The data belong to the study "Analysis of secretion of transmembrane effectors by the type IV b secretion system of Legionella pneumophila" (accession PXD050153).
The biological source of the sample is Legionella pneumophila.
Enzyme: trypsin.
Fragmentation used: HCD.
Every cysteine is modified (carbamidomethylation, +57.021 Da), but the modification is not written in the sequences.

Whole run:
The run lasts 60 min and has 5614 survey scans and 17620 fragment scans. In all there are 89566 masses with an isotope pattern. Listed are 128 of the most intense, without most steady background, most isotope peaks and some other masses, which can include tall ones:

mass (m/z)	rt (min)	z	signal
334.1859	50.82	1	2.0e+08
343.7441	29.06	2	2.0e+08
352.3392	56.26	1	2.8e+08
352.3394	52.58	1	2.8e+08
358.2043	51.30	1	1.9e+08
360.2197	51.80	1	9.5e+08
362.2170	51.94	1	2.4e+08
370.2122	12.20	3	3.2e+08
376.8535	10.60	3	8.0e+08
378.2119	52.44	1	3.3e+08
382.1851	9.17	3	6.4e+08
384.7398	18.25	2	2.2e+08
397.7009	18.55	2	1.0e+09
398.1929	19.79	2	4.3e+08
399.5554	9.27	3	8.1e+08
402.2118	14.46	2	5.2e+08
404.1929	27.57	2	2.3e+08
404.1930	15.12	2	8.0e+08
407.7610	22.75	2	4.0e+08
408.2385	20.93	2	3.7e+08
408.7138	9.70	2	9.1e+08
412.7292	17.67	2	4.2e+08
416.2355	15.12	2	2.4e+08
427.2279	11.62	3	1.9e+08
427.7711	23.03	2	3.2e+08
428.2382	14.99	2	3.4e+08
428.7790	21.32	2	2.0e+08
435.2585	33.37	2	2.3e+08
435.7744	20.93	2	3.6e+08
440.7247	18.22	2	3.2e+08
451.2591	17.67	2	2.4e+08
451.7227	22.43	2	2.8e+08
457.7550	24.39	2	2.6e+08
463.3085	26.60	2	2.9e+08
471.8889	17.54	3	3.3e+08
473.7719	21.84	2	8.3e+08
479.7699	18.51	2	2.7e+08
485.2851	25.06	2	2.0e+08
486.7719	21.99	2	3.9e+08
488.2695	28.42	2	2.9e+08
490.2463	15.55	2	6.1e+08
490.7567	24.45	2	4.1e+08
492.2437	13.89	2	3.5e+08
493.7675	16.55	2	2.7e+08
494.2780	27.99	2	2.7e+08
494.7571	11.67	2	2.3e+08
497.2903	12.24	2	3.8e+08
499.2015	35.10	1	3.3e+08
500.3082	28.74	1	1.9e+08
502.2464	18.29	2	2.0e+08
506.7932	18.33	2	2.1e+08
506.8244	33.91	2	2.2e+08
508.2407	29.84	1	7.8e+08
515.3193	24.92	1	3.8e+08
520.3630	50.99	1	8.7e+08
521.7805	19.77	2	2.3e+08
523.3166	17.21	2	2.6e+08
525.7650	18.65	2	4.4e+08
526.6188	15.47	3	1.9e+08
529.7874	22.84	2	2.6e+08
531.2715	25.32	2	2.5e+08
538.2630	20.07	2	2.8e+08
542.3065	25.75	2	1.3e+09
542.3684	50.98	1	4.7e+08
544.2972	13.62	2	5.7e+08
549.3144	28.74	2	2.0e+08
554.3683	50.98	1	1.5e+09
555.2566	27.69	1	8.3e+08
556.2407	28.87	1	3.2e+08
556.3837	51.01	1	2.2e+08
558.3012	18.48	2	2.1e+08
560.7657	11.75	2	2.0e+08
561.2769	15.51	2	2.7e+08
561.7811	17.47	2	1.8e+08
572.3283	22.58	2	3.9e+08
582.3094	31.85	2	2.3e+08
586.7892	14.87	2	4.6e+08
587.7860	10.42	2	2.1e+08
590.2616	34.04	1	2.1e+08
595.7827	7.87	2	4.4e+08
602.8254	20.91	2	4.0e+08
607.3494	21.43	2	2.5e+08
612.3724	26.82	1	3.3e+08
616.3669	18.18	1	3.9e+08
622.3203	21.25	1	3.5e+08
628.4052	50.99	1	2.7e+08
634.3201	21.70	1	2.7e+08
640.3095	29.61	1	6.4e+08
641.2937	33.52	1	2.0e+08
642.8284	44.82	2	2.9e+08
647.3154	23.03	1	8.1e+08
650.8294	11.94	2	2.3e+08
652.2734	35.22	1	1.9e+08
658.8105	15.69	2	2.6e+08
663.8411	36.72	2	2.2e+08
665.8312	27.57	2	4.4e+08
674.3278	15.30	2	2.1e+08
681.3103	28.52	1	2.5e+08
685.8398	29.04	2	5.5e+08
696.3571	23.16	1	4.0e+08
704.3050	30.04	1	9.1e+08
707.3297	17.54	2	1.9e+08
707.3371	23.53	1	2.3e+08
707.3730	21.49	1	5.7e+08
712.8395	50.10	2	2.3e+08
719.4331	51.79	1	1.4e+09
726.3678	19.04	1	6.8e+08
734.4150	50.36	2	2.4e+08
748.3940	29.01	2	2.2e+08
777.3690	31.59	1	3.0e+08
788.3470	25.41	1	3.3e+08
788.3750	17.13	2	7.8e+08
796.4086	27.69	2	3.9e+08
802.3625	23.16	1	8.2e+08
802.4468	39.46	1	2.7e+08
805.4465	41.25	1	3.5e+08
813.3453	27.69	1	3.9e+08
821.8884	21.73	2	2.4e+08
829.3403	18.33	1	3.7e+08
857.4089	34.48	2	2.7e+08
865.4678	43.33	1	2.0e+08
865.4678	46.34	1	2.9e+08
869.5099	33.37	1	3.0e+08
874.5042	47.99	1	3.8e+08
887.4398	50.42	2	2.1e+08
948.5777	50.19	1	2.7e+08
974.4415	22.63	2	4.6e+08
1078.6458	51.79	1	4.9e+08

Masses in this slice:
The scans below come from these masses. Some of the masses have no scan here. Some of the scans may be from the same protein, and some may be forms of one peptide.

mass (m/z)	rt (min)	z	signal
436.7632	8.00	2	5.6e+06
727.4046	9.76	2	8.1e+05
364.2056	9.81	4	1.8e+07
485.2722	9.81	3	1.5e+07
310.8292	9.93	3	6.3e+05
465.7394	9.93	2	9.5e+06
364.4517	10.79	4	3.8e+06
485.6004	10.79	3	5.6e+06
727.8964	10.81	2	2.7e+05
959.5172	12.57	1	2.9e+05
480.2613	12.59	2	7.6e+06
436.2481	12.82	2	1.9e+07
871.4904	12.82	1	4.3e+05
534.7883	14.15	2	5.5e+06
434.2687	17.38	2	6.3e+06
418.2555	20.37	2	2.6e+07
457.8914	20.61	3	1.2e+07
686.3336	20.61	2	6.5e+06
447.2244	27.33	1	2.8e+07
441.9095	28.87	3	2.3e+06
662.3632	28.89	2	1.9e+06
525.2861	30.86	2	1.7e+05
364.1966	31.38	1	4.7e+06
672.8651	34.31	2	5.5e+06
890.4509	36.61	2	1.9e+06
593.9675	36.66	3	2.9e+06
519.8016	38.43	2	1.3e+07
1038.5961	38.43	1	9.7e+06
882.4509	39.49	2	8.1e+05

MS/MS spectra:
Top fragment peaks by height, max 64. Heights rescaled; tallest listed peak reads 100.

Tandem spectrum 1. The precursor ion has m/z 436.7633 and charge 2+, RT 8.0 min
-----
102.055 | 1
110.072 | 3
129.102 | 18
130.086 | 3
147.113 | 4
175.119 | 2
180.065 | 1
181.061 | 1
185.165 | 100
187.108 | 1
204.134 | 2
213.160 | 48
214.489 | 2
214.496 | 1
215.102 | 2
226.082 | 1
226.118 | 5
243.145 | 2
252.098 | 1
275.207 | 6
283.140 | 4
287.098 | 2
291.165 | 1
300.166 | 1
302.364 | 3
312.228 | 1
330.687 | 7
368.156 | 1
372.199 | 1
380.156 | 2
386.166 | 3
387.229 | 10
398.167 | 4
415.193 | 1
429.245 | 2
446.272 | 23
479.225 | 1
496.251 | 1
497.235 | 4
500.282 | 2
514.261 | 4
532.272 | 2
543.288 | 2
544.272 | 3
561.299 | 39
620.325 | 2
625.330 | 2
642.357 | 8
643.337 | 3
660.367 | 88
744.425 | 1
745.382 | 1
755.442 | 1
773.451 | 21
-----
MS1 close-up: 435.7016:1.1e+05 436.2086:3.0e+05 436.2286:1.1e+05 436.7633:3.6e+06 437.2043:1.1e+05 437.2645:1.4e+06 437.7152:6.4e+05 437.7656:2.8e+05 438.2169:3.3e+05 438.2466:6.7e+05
Peptide: VLVDGNKK
Assignment confidence: 99%
Next best: none
From: Thioesterase domain-containing protein (O6C86_03805, A0AAN2UY02)
Ions assigned:
  129.102 y1-H2O
  130.086 y1-NH3
  147.113 y1
  185.165 a2
  187.108 VD-CO internal
  213.160 b2
  215.102 VD internal
  243.145 NK internal
  275.207 y2
  287.098 DGN internal
  300.166 GNK internal
  312.228 b3
  330.687 y6++
  386.166 VDGN internal
  387.229 y7++
  415.193 DGNK internal
  429.245 y4-NH3
  446.272 y4
  543.288 y5-H2O
  544.272 y5-NH3
  561.299 y5
  642.357 y6-H2O
  643.337 y6-NH3
  660.367 y6
  755.442 y7-H2O
  773.451 y7

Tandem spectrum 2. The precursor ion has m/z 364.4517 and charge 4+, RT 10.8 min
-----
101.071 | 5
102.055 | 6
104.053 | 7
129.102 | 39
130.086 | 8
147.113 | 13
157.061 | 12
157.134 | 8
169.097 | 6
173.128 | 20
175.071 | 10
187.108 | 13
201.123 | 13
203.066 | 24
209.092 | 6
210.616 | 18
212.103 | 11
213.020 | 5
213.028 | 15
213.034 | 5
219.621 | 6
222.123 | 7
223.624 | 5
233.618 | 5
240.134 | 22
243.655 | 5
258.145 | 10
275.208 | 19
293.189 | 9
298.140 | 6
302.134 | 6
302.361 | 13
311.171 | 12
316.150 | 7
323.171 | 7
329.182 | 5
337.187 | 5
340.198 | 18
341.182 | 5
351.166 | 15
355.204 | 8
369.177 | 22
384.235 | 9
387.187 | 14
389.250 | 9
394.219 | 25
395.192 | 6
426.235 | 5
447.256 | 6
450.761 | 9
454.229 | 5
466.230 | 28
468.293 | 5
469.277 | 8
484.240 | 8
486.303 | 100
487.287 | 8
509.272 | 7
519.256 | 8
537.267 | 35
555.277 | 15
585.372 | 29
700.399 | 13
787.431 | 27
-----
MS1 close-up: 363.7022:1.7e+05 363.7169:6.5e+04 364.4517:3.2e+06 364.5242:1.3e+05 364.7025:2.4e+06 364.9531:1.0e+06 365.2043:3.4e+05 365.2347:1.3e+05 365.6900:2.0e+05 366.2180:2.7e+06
Peptide: EKQ[+0.9840]PAISDVPNKK
Assignment confidence: 99%
Next best: none
From: Thioesterase domain-containing protein (O6C86_03805, A0AAN2UY02)
Ions assigned:
  102.055 a1
  129.102 y1-H2O
  130.086 y1-NH3
  147.113 y1
  169.097 PA internal
  173.128 IS-CO internal
  175.071 SD-CO internal
  201.123 IS internal
  203.066 SD internal
  212.103 PN internal
  233.618 b4-H2O++
  240.134 b2-H2O
  243.655 y4++
  258.145 b2
  275.208 y2
  293.189 y5++
  298.140 Q[+0.9840]PA internal
  302.134 SDV internal
  311.171 VPN internal
  316.150 ISD internal
  340.198 PNK internal
  369.177 b3-H2O
  387.187 b3
  389.250 y3
  394.219 y7++
  426.235 KQ[+0.9840]PA internal
  450.761 y8++
  466.230 b4-H2O
  468.293 y4-H2O
  469.277 y4-NH3
  484.240 b4
  486.303 y4
  537.267 b5-H2O
  555.277 b5
  585.372 y5
  700.399 y6
  787.431 y7

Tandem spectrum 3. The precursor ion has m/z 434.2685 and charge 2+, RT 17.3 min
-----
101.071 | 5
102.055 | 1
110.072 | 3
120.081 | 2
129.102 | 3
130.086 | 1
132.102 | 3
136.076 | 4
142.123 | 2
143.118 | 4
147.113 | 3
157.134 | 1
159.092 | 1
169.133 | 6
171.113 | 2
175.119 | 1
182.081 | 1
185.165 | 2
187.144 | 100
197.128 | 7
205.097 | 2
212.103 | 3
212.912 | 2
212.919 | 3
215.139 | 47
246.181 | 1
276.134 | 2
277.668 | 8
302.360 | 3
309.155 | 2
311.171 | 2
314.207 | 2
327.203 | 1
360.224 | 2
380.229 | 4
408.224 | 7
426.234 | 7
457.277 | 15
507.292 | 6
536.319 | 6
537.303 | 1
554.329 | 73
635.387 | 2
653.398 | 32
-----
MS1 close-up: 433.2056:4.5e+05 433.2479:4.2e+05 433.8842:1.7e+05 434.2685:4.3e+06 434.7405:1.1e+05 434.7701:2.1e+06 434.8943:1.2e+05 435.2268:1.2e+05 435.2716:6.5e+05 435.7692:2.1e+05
Peptide: TIVPPNVK
Assignment confidence: 99%
Next best: none
From: Thioesterase domain-containing protein (O6C86_03805, A0AAN2UY02)
Ions assigned:
  129.102 y1-H2O
  130.086 y1-NH3
  147.113 y1
  187.144 a2
  197.128 b2-H2O
  212.103 PN internal
  215.139 b2
  246.181 y2
  277.668 y5++
  309.155 PPN internal
  311.171 PNV internal
  314.207 b3
  327.203 y6++
  360.224 y3
  408.224 VPPN internal
  457.277 y4
  537.303 y5-NH3
  554.329 y5
  653.398 y6

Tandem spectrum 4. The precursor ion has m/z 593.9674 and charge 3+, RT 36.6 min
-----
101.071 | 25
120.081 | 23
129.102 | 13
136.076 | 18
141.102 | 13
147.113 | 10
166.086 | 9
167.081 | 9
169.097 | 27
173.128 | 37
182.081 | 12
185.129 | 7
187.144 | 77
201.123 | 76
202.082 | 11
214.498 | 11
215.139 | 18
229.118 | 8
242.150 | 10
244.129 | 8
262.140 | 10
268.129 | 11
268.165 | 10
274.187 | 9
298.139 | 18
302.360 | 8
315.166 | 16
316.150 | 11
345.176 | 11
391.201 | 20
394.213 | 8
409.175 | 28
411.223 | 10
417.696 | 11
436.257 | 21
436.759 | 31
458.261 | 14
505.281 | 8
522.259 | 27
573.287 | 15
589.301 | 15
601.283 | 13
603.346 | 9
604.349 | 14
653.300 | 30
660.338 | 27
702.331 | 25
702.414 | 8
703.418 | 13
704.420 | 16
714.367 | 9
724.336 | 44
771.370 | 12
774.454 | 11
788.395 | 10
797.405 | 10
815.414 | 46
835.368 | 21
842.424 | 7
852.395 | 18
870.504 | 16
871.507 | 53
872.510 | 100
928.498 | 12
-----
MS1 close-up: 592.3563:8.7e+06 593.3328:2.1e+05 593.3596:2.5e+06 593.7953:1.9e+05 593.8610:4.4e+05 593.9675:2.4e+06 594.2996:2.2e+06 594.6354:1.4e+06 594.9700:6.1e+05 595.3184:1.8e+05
Peptide: TIDKDEILQAMIM[+15.9949]DK
Assignment confidence: 99%
Next best: none
From: Thioesterase domain-containing protein (O6C86_03805, A0AAN2UY02)
Ions assigned:
  101.071 imm Q
  129.102 y1-H2O
  147.113 y1
  187.144 a2
  215.139 b2
  244.129 y2-H2O
  262.140 y2
  345.176 y3-CH4SO
  409.175 y3
  417.696 y7-H2O++
  458.261 b4
  522.259 y4
  573.287 b5
  589.301 y5-CH4SO
  653.300 y5
  660.338 y6-CH4SO
  702.331 b6
  724.336 y6
  788.395 y7-CH4SO
  797.405 b7-H2O
  815.414 b7
  835.368 y7-NH3
  852.395 y7
  928.498 b8

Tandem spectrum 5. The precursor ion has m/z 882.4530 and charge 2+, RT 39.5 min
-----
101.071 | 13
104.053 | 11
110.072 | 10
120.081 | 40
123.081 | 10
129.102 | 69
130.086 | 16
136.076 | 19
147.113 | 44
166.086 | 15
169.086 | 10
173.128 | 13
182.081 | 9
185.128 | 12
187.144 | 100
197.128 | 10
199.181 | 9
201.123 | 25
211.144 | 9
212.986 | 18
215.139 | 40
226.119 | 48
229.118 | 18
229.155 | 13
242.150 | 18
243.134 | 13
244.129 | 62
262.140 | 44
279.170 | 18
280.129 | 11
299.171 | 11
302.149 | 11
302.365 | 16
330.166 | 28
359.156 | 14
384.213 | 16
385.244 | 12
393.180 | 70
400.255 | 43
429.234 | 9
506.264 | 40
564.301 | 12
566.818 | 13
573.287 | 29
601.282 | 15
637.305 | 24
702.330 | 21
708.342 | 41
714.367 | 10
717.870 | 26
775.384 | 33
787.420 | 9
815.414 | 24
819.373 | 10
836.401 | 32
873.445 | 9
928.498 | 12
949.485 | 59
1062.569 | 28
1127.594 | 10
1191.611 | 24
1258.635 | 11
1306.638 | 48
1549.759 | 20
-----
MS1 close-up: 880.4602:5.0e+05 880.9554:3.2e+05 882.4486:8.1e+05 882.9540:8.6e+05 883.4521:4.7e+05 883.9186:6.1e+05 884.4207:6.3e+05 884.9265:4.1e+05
Relative to scan 4, this peptide measures about 15.99 Da lighter. Recurring here: scan 4's b2, b5, b6, b7, b8, y1 and y2. Moved by the same mass: that scan's y3 to 393.180, y4 to 506.264, y5 to 637.305, y6 to 708.342, y7 to 836.401.
Peptide: TIDKDEILQAMIMDK
Assignment confidence: 99%
Next best: none
From: Thioesterase domain-containing protein (O6C86_03805, A0AAN2UY02)
Ions assigned:
  101.071 imm Q
  104.053 imm M
  129.102 y1-H2O
  130.086 y1-NH3
  147.113 y1
  187.144 a2
  197.128 b2-H2O
  201.123 ID-CO internal
  215.139 b2
  229.118 ID internal
  242.150 LQ internal
  243.134 EI internal
  244.129 y2-H2O
  262.140 y2
  330.166 b3
  359.156 DKD internal
  393.180 y3
  506.264 y4
  564.301 b10++
  573.287 b5
  637.305 y5
  702.330 b6
  708.342 y6
  717.870 y12++
  775.384 y13++
  787.420 a7
  815.414 b7
  819.373 y7-NH3
  836.401 y7
  873.445 parent-H2O++
  928.498 b8
  949.485 y8
  1062.569 y9
  1127.594 b10
  1191.611 y10
  1258.635 b11
  1306.638 y11
  1549.759 y13

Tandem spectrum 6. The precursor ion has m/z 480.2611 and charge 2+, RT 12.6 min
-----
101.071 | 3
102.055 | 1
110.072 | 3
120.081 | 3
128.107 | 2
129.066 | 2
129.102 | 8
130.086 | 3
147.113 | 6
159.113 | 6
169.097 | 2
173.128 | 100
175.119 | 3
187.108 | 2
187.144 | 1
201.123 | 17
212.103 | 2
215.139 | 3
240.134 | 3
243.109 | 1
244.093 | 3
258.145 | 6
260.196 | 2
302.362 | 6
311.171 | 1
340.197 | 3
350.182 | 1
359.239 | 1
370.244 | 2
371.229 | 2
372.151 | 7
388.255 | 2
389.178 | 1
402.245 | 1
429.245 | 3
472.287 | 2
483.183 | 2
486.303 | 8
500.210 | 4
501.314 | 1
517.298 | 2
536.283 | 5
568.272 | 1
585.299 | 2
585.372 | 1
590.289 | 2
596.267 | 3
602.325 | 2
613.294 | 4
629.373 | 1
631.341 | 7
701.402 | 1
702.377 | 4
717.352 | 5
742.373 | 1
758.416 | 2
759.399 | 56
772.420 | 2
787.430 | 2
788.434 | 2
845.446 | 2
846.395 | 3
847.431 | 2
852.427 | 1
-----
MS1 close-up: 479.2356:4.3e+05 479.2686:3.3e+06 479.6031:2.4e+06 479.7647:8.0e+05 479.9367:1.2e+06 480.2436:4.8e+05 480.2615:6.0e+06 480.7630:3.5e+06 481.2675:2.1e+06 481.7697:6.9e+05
Peptide: SLGANEQIK
Assignment confidence: 99%
Next best: none
From: Thioesterase domain-containing protein (O6C86_03805, A0AAN2UY02)
Ions assigned:
  101.071 imm Q
  102.055 imm E
  129.066 GA internal
  129.102 y1-H2O
  130.086 y1-NH3
  147.113 y1
  173.128 a2
  201.123 b2
  240.134 b3-H2O
  243.109 GAN internal
  244.093 NE internal
  258.145 b3
  260.196 y2
  311.171 b4-H2O
  370.244 y3-H2O
  371.229 y3-NH3
  372.151 NEQ internal
  388.255 y3
  517.298 y4
  631.341 y5
  702.377 y6
  742.373 y7-NH3
  759.399 y7

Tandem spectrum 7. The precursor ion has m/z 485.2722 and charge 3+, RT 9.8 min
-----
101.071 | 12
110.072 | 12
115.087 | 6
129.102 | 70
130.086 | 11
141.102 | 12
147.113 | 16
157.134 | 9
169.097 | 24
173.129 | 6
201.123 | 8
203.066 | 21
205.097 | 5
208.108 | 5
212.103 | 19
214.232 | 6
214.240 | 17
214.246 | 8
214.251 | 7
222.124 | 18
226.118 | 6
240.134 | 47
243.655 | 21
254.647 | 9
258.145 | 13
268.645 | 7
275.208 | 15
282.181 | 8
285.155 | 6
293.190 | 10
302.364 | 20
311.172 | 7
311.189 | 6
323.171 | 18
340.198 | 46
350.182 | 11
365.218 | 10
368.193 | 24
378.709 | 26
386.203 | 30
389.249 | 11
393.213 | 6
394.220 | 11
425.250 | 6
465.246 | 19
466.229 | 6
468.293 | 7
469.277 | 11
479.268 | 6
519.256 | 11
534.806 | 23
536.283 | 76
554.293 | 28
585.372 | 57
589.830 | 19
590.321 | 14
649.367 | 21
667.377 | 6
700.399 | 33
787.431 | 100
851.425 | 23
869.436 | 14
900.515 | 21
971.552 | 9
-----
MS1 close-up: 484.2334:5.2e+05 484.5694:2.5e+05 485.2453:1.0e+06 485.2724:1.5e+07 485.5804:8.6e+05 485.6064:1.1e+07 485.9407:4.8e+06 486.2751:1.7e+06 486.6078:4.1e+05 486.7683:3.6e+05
Against scan 2, the neutral mass is about 0.98 Da lighter. Shared peaks include scan 2's y2, y3, y4++, y5, y5++, y6, y7 and y7++. Moved by the same mass: that scan's b3 to 386.203, b5 to 554.293.
Peptide: EKQPAISDVPNKK
Assignment confidence: 99%
Next best: none
From: Thioesterase domain-containing protein (O6C86_03805, A0AAN2UY02)
Ions assigned:
  101.071 imm Q
  129.102 y1-H2O
  130.086 y1-NH3
  141.102 PA-CO internal
  147.113 y1
  169.097 PA internal
  173.129 IS-CO internal
  201.123 IS internal
  203.066 SD internal
  212.103 PN internal
  226.118 QP internal
  240.134 b2-H2O
  243.655 y4++
  258.145 b2
  268.645 b5-H2O++
  275.208 y2
  282.181 PAI internal
  293.190 y5++
  311.172 VPN internal
  340.198 PNK internal
  368.193 b3-H2O
  386.203 b3
  389.249 y3
  394.220 y7++
  425.250 KQPA internal
  465.246 b4-H2O
  466.229 b4-NH3
  468.293 y4-H2O
  469.277 y4-NH3
  479.268 parent-H2O+++
  534.806 y10++
  536.283 b5-H2O
  554.293 b5
  585.372 y5
  589.830 y11-H2O++
  590.321 y11-NH3++
  649.367 b6-H2O
  667.377 b6
  700.399 y6
  787.431 y7
  851.425 b8-H2O
  869.436 b8
  900.515 y8
  971.552 y9

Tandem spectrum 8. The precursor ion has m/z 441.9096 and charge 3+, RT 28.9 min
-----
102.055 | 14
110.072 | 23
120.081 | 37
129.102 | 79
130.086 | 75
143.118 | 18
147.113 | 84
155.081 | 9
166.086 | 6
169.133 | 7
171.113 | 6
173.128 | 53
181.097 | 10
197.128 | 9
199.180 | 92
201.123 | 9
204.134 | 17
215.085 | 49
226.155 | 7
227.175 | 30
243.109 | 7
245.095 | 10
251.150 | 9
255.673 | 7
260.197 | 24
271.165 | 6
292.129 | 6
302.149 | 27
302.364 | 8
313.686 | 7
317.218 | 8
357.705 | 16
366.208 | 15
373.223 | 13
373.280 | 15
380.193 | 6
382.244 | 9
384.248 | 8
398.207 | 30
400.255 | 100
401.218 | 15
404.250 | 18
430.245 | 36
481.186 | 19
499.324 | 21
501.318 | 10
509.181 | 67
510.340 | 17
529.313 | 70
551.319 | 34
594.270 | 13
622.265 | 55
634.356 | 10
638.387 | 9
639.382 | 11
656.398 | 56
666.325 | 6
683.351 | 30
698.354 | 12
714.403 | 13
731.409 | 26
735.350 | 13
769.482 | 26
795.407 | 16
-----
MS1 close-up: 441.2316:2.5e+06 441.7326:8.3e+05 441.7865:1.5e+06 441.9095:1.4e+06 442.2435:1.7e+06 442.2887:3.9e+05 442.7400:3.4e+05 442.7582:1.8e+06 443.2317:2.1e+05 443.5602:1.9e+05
Peptide: KPGFVPM[+15.9949]FSGLK
Assignment confidence: 99%
Next best: none
From: Thioesterase domain-containing protein (O6C86_03805, A0AAN2UY02)
Ions assigned:
  120.081 imm F
  129.102 y1-H2O
  130.086 y1-NH3
  147.113 y1
  226.155 b2
  260.197 y2
  292.129 FSG internal
  302.149 PGF internal
  313.686 b6++
  317.218 y3
  366.208 y7-CH4SO++
  398.207 y7++
  401.218 PGFV internal
  404.250 y4
  430.245 b4
  501.318 a5
  529.313 b5
  551.319 y5
  634.356 y6-CH4SO
  698.354 y6
  731.409 y7-CH4SO
  795.407 y7

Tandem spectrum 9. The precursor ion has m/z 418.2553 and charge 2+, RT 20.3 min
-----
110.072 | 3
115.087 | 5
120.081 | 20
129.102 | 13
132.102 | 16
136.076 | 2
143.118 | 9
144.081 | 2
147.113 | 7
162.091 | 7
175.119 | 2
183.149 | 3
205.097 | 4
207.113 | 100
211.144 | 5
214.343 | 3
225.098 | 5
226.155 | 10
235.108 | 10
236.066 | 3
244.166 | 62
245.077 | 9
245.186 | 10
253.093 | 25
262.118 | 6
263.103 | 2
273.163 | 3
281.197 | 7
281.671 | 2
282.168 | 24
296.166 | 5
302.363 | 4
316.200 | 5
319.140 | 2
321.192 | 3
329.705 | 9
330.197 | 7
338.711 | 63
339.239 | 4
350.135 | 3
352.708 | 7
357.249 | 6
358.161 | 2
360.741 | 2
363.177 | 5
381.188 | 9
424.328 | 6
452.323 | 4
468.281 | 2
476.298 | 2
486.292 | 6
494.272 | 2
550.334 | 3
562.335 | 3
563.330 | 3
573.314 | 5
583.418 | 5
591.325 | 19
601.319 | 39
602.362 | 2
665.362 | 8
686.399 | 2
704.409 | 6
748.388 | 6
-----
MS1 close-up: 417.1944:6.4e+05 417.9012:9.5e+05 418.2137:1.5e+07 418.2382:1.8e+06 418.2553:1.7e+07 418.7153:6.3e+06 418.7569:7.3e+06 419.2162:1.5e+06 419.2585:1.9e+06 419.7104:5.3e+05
Peptide: DHKPIIL
Assignment confidence: 95%
Next best: none
From: Thioesterase domain-containing protein (O6C86_03805, A0AAN2UY02)
Ions assigned:
  110.072 imm H
  132.102 y1
  225.098 a2
  245.186 y2
  253.093 b2
  296.166 b5++
  352.708 b6++
  360.741 y6++
  363.177 b3-H2O
  381.188 b3
  563.330 a5
  573.314 b5-H2O
  583.418 y5
  591.325 b5
  686.399 b6-H2O
  704.409 b6

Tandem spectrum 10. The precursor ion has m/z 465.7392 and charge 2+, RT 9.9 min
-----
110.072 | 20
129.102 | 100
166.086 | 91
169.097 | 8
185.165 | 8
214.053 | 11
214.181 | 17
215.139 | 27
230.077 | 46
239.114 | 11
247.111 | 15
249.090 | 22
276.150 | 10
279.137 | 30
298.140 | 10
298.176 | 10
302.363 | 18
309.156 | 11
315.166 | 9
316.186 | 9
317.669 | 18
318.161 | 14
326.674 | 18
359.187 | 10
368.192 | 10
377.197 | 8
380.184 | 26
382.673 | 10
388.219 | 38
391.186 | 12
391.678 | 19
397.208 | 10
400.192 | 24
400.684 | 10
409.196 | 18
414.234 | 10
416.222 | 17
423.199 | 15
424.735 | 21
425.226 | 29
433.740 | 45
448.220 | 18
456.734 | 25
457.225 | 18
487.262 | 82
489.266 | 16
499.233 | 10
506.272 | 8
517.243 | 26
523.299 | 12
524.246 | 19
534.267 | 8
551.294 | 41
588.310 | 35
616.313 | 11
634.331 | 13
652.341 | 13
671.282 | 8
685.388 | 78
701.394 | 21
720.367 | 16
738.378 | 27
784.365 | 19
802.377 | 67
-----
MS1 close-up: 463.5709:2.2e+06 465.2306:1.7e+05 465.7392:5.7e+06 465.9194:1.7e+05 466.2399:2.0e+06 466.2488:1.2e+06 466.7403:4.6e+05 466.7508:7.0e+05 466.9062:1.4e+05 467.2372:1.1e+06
Peptide: KGEVHTM[+15.9949]L
Assignment confidence: 99%
Next best: none
From: Thioesterase domain-containing protein (O6C86_03805, A0AAN2UY02)
Ions assigned:
  110.072 imm H
  169.097 b2-NH3
  215.139 y2-CH4SO
  276.150 b5++
  279.137 y2
  298.140 b3-NH3
  315.166 b3
  316.186 y3-CH4SO
  317.669 b6-H2O++
  318.161 b6-NH3++
  326.674 b6++
  380.184 y3
  391.186 b7-H2O++
  391.678 b7-NH3++
  397.208 b4-NH3
  400.192 b7++
  414.234 b4
  423.199 GEVH internal
  433.740 parent-CH4SO++
  456.734 parent-H2O++
  457.225 parent-NH3++
  499.233 y4-H2O
  517.243 y4
  523.299 a5
  534.267 b5-NH3
  551.294 b5
  616.313 y5
  634.331 b6-H2O
  652.341 b6
  738.378 y7-CH4SO
  784.365 y7-H2O
  802.377 y7

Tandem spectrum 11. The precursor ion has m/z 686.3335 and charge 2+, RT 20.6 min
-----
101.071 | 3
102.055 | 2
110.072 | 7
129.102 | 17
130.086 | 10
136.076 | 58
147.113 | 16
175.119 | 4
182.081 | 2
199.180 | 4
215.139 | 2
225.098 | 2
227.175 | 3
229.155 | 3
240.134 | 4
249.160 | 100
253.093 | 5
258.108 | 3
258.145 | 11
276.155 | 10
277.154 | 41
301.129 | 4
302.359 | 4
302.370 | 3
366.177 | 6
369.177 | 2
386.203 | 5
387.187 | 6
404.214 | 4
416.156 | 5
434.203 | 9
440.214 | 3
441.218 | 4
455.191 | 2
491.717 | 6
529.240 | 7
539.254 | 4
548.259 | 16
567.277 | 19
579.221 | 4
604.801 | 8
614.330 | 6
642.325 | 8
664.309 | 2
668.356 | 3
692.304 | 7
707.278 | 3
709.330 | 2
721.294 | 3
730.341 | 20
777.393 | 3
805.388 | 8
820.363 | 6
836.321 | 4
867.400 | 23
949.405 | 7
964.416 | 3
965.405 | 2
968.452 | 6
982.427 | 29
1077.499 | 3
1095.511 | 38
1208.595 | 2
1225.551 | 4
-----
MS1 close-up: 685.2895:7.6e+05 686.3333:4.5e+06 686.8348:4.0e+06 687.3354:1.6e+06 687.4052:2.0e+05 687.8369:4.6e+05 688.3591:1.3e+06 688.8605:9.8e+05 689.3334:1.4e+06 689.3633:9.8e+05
Peptide: YIIDHYYQEK
Assignment confidence: 99%
Next best: none
From: Thioesterase domain-containing protein (O6C86_03805, A0AAN2UY02)
Ions assigned:
  101.071 imm Q
  102.055 imm E
  110.072 imm H
  129.102 y1-H2O
  130.086 y1-NH3
  136.076 imm Y
  147.113 y1
  199.180 II-CO internal
  225.098 DH-CO internal
  227.175 II internal
  249.160 a2
  253.093 DH internal
  258.108 QE internal
  258.145 y2-H2O
  276.155 y2
  277.154 b2
  301.129 HY internal
  366.177 IDH internal
  386.203 y3-H2O
  387.187 y3-NH3
  404.214 y3
  416.156 DHY internal
  434.203 y6++
  455.191 YYQ internal
  491.717 y7++
  529.240 IDHY internal
  539.254 y8-H2O++
  548.259 y8++
  567.277 y4
  579.221 DHYY internal
  604.801 y9++
  614.330 a5
  642.325 b5
  730.341 y5
  777.393 a6
  805.388 b6
  867.400 y6
  964.416 y7-H2O
  965.405 y7-NH3
  968.452 b7
  982.427 y7
  1077.499 y8-H2O
  1095.511 y8
  1208.595 y9
  1225.551 b9

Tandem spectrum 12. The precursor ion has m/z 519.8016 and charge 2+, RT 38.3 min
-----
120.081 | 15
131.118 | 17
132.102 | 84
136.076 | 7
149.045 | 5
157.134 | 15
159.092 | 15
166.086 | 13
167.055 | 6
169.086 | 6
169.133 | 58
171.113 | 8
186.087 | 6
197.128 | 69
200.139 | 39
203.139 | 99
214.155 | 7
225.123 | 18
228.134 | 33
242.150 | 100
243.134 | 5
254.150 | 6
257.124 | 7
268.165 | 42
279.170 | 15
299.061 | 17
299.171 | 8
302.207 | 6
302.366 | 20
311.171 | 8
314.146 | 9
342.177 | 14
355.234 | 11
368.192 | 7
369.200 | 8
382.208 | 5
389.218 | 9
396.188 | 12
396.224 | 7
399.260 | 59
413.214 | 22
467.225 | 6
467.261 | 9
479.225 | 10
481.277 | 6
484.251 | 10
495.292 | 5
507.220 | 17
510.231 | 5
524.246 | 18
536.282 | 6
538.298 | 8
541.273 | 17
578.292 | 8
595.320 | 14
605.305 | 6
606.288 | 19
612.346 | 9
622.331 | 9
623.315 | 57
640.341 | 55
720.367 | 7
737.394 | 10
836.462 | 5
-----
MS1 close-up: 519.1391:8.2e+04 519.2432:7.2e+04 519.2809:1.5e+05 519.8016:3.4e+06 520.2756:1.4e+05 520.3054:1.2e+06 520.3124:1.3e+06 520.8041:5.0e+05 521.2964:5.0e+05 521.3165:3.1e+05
Peptide: NLNAAGVPVAL
Assignment confidence: 99%
Next best: none
From: Thioesterase domain-containing protein (O6C86_03805, A0AAN2UY02)
Ions assigned:
  132.102 y1
  169.133 VP-CO internal
  171.113 VA internal
  186.087 NA internal
  197.128 VP internal
  200.139 a2
  203.139 y2
  228.134 b2
  254.150 GVP internal
  257.124 NAA internal
  268.165 PVA internal
  299.171 LNA internal
  302.207 y3
  314.146 NAAG internal
  342.177 b3
  396.188 b4-NH3
  399.260 y4
  413.214 b4
  467.225 b5-NH3
  484.251 b5
  524.246 b6-NH3
  541.273 b6
  612.346 a7
  622.331 b7-H2O
  623.315 b7-NH3
  640.341 b7
  720.367 b8-NH3
  737.394 b8
  836.462 b9

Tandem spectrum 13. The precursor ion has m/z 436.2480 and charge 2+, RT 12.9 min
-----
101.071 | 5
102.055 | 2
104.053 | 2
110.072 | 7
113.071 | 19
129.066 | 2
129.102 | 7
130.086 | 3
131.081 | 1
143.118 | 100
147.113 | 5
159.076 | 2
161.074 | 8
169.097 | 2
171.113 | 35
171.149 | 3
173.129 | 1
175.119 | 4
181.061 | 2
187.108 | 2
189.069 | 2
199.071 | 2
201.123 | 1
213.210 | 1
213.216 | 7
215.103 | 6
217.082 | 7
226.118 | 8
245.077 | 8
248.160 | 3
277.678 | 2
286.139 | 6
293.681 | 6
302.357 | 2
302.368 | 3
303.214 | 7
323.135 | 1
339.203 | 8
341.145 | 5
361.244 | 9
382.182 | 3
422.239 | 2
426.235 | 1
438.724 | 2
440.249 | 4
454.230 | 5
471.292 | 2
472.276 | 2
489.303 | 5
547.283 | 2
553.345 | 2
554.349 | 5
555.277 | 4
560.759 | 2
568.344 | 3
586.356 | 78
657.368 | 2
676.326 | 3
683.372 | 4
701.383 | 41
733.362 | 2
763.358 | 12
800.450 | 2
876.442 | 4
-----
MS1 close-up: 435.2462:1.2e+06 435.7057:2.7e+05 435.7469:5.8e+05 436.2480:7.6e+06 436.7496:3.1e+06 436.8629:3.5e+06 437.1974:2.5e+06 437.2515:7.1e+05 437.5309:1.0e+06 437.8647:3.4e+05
Peptide: AVDPQLTK
Assignment confidence: 99%
Next best: none
From: Thioesterase domain-containing protein (O6C86_03805, A0AAN2UY02)
Ions assigned:
  101.071 imm Q
  129.102 y1-H2O
  130.086 y1-NH3
  143.118 a2
  147.113 y1
  171.113 b2
  187.108 VD-CO internal
  215.103 VD internal
  226.118 PQ internal
  248.160 y2
  286.139 b3
  293.681 y5++
  339.203 PQL internal
  341.145 DPQ internal
  361.244 y3
  440.249 PQLT internal
  454.230 DPQL internal
  471.292 y4-H2O
  472.276 y4-NH3
  489.303 y4
  568.344 y5-H2O
  586.356 y5
  683.372 y6-H2O
  701.383 y6
  800.450 y7

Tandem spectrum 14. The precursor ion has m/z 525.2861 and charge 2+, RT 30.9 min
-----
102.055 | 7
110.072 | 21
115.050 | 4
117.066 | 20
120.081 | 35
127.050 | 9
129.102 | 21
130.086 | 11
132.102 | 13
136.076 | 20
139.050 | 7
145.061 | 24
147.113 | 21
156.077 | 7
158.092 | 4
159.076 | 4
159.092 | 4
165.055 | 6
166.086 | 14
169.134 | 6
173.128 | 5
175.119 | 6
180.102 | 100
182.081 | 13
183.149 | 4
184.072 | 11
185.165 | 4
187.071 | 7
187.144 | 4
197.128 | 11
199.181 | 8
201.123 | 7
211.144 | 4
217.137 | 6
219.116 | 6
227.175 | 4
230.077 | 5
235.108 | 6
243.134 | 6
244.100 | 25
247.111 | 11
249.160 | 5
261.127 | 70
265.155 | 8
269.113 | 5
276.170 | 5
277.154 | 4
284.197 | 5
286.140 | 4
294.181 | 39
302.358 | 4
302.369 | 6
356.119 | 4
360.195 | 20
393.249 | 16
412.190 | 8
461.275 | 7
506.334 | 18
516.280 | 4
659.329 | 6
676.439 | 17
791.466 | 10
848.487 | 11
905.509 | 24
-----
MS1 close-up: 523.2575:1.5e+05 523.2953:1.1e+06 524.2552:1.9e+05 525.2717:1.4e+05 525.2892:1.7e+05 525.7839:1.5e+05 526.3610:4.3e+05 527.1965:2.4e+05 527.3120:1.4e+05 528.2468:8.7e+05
Peptide: GSGGDGILVFK
Assignment confidence: 99%
Next best: none
From: Alpha-L-glutamate ligase-like protein (I8Y58_001142, A0AAN5KQ96)
Ions assigned:
  117.066 a2
  120.081 imm F
  127.050 b2-H2O
  129.102 y1-H2O
  130.086 y1-NH3
  145.061 b2
  147.113 y1
  184.072 b3-H2O
  230.077 GGD internal
  276.170 y2-H2O
  277.154 y2-NH3
  284.197 GIL internal
  286.140 DGI internal
  294.181 y2
  356.119 b5-H2O
  393.249 y3
  506.334 y4
  516.280 parent-H2O++
  676.439 y6
  791.466 y7
  848.487 y8
  905.509 y9

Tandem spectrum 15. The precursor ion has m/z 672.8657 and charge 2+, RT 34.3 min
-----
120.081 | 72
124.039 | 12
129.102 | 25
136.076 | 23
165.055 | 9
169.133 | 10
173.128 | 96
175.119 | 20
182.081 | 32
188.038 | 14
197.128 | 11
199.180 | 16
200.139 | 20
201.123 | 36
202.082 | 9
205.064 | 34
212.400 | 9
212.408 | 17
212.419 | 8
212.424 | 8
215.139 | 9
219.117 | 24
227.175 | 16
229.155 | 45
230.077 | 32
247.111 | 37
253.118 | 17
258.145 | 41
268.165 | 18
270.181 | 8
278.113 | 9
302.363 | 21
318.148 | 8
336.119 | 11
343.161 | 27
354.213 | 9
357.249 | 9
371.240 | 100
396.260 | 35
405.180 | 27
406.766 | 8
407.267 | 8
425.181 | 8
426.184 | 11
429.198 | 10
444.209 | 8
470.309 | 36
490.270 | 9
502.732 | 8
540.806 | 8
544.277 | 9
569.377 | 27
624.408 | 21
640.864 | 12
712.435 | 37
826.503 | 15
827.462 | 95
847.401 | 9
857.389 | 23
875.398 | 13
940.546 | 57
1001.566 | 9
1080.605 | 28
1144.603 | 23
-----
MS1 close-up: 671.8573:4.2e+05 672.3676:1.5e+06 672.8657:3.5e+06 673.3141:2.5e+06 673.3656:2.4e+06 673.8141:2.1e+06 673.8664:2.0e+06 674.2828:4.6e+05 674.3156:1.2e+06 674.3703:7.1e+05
Peptide: SLGM[+15.9949]IDEVVPIR
Assignment confidence: 99%
Next best: none
From: a variant or close relative of enoyl-CoA hydratase (JBJ86_02880, A0AAN5PHH2)
Ions assigned:
  173.128 a2
  175.119 y1
  201.123 b2
  258.145 b3
  318.148 LGM[+15.9949] internal
  405.180 b4
  640.864 parent-CH4SO++
  712.435 y6
  827.462 y7
  940.546 y8
  1080.605 y10-CH4SO
  1144.603 y10

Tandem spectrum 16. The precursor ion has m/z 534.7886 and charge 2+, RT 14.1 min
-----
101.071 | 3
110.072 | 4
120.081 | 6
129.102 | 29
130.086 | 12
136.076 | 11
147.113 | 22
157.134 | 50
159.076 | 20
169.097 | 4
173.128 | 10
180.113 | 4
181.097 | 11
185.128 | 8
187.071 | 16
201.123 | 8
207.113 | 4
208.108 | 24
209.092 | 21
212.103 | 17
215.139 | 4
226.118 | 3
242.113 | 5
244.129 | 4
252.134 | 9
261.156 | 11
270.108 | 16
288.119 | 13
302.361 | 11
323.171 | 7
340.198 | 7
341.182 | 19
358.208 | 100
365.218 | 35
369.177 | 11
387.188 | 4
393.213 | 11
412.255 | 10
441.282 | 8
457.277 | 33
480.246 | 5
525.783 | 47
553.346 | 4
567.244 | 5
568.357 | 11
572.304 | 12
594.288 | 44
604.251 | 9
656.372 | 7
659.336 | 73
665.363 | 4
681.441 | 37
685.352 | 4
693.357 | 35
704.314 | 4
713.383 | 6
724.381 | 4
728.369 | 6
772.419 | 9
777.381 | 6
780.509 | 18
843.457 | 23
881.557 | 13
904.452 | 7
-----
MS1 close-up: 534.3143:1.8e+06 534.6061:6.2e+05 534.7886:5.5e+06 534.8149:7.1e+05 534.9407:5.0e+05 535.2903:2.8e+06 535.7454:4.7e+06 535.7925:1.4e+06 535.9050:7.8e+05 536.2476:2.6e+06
Peptide: QPAISDVPNK
Assignment confidence: 99%
Next best: none
From: Thioesterase domain-containing protein (O6C86_03805, A0AAN2UY02)
Ions assigned:
  101.071 a1
  129.102 y1-H2O
  130.086 y1-NH3
  147.113 y1
  157.134 AI-CO internal
  169.097 PA internal
  173.128 IS-CO internal
  185.128 AI internal
  201.123 IS internal
  208.108 b2-H2O
  209.092 b2-NH3
  212.103 PN internal
  226.118 b2
  244.129 y2-NH3
  261.156 y2
  340.198 y3-H2O
  341.182 y3-NH3
  358.208 y3
  387.188 AISD internal
  393.213 b4-NH3
  457.277 y4
  480.246 b5-NH3
  525.783 parent-H2O++
  572.304 y5
  594.288 b6-H2O
  659.336 y6
  693.357 b7-H2O
  772.419 y7
  843.457 y8
  904.452 b9-H2O

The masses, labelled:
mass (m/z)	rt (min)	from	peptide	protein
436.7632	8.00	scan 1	VLVDGNKK	Thioesterase domain-containing protein (A0AAN2UY02)
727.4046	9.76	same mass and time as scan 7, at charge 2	EKQPAISDVPNKK	Thioesterase domain-containing protein (A0AAN2UY02)
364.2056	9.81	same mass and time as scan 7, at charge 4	EKQPAISDVPNKK	Thioesterase domain-containing protein (A0AAN2UY02)
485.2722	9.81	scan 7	EKQPAISDVPNKK	Thioesterase domain-containing protein (A0AAN2UY02)
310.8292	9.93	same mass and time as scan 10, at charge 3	KGEVHTM[+15.9949]L	Thioesterase domain-containing protein (A0AAN2UY02)
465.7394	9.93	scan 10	KGEVHTM[+15.9949]L	Thioesterase domain-containing protein (A0AAN2UY02)
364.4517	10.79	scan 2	EKQ[+0.9840]PAISDVPNKK	Thioesterase domain-containing protein (A0AAN2UY02)
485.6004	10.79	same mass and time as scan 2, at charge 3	EKQ[+0.9840]PAISDVPNKK	Thioesterase domain-containing protein (A0AAN2UY02)
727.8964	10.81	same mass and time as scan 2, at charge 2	EKQ[+0.9840]PAISDVPNKK	Thioesterase domain-containing protein (A0AAN2UY02)
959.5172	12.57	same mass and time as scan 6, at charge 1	SLGANEQIK	Thioesterase domain-containing protein (A0AAN2UY02)
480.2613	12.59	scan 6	SLGANEQIK	Thioesterase domain-containing protein (A0AAN2UY02)
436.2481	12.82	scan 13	AVDPQLTK	Thioesterase domain-containing protein (A0AAN2UY02)
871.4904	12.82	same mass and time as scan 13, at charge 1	AVDPQLTK	Thioesterase domain-containing protein (A0AAN2UY02)
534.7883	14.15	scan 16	QPAISDVPNK	Thioesterase domain-containing protein (A0AAN2UY02)
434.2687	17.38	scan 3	TIVPPNVK	Thioesterase domain-containing protein (A0AAN2UY02)
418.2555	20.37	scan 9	DHKPIIL	Thioesterase domain-containing protein (A0AAN2UY02)
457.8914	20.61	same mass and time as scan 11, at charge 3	YIIDHYYQEK	Thioesterase domain-containing protein (A0AAN2UY02)
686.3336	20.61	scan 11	YIIDHYYQEK	Thioesterase domain-containing protein (A0AAN2UY02)
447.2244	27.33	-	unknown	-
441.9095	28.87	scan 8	KPGFVPM[+15.9949]FSGLK	Thioesterase domain-containing protein (A0AAN2UY02)
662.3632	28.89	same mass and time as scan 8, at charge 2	KPGFVPM[+15.9949]FSGLK	Thioesterase domain-containing protein (A0AAN2UY02)
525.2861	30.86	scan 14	GSGGDGILVFK	Alpha-L-glutamate ligase-like protein (A0AAN5KQ96)
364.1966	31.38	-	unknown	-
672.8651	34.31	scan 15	SLGM[+15.9949]IDEVVPIR	a variant or close relative of enoyl-CoA hydratase (A0AAN5PHH2)
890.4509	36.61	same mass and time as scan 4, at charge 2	TIDKDEILQAMIM[+15.9949]DK	Thioesterase domain-containing protein (A0AAN2UY02)
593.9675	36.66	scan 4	TIDKDEILQAMIM[+15.9949]DK	Thioesterase domain-containing protein (A0AAN2UY02)
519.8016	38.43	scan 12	NLNAAGVPVAL	Thioesterase domain-containing protein (A0AAN2UY02)
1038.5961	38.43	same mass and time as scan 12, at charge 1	NLNAAGVPVAL	Thioesterase domain-containing protein (A0AAN2UY02)
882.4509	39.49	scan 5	TIDKDEILQAMIMDK	Thioesterase domain-containing protein (A0AAN2UY02)

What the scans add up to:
- Scans 1, 2, 3, 4, 5, 6, 7, 8, 9, 10, 11, 12, 13 and 16: 12 peptides of Thioesterase domain-containing protein (O6C86_03805, A0AAN2UY02). These scans cover residues 41-53, 63-70, 109-125, 129-137, 141-151, 161-168, 175-186, 189-196, 214-228 and 232-239 of its 241 residues.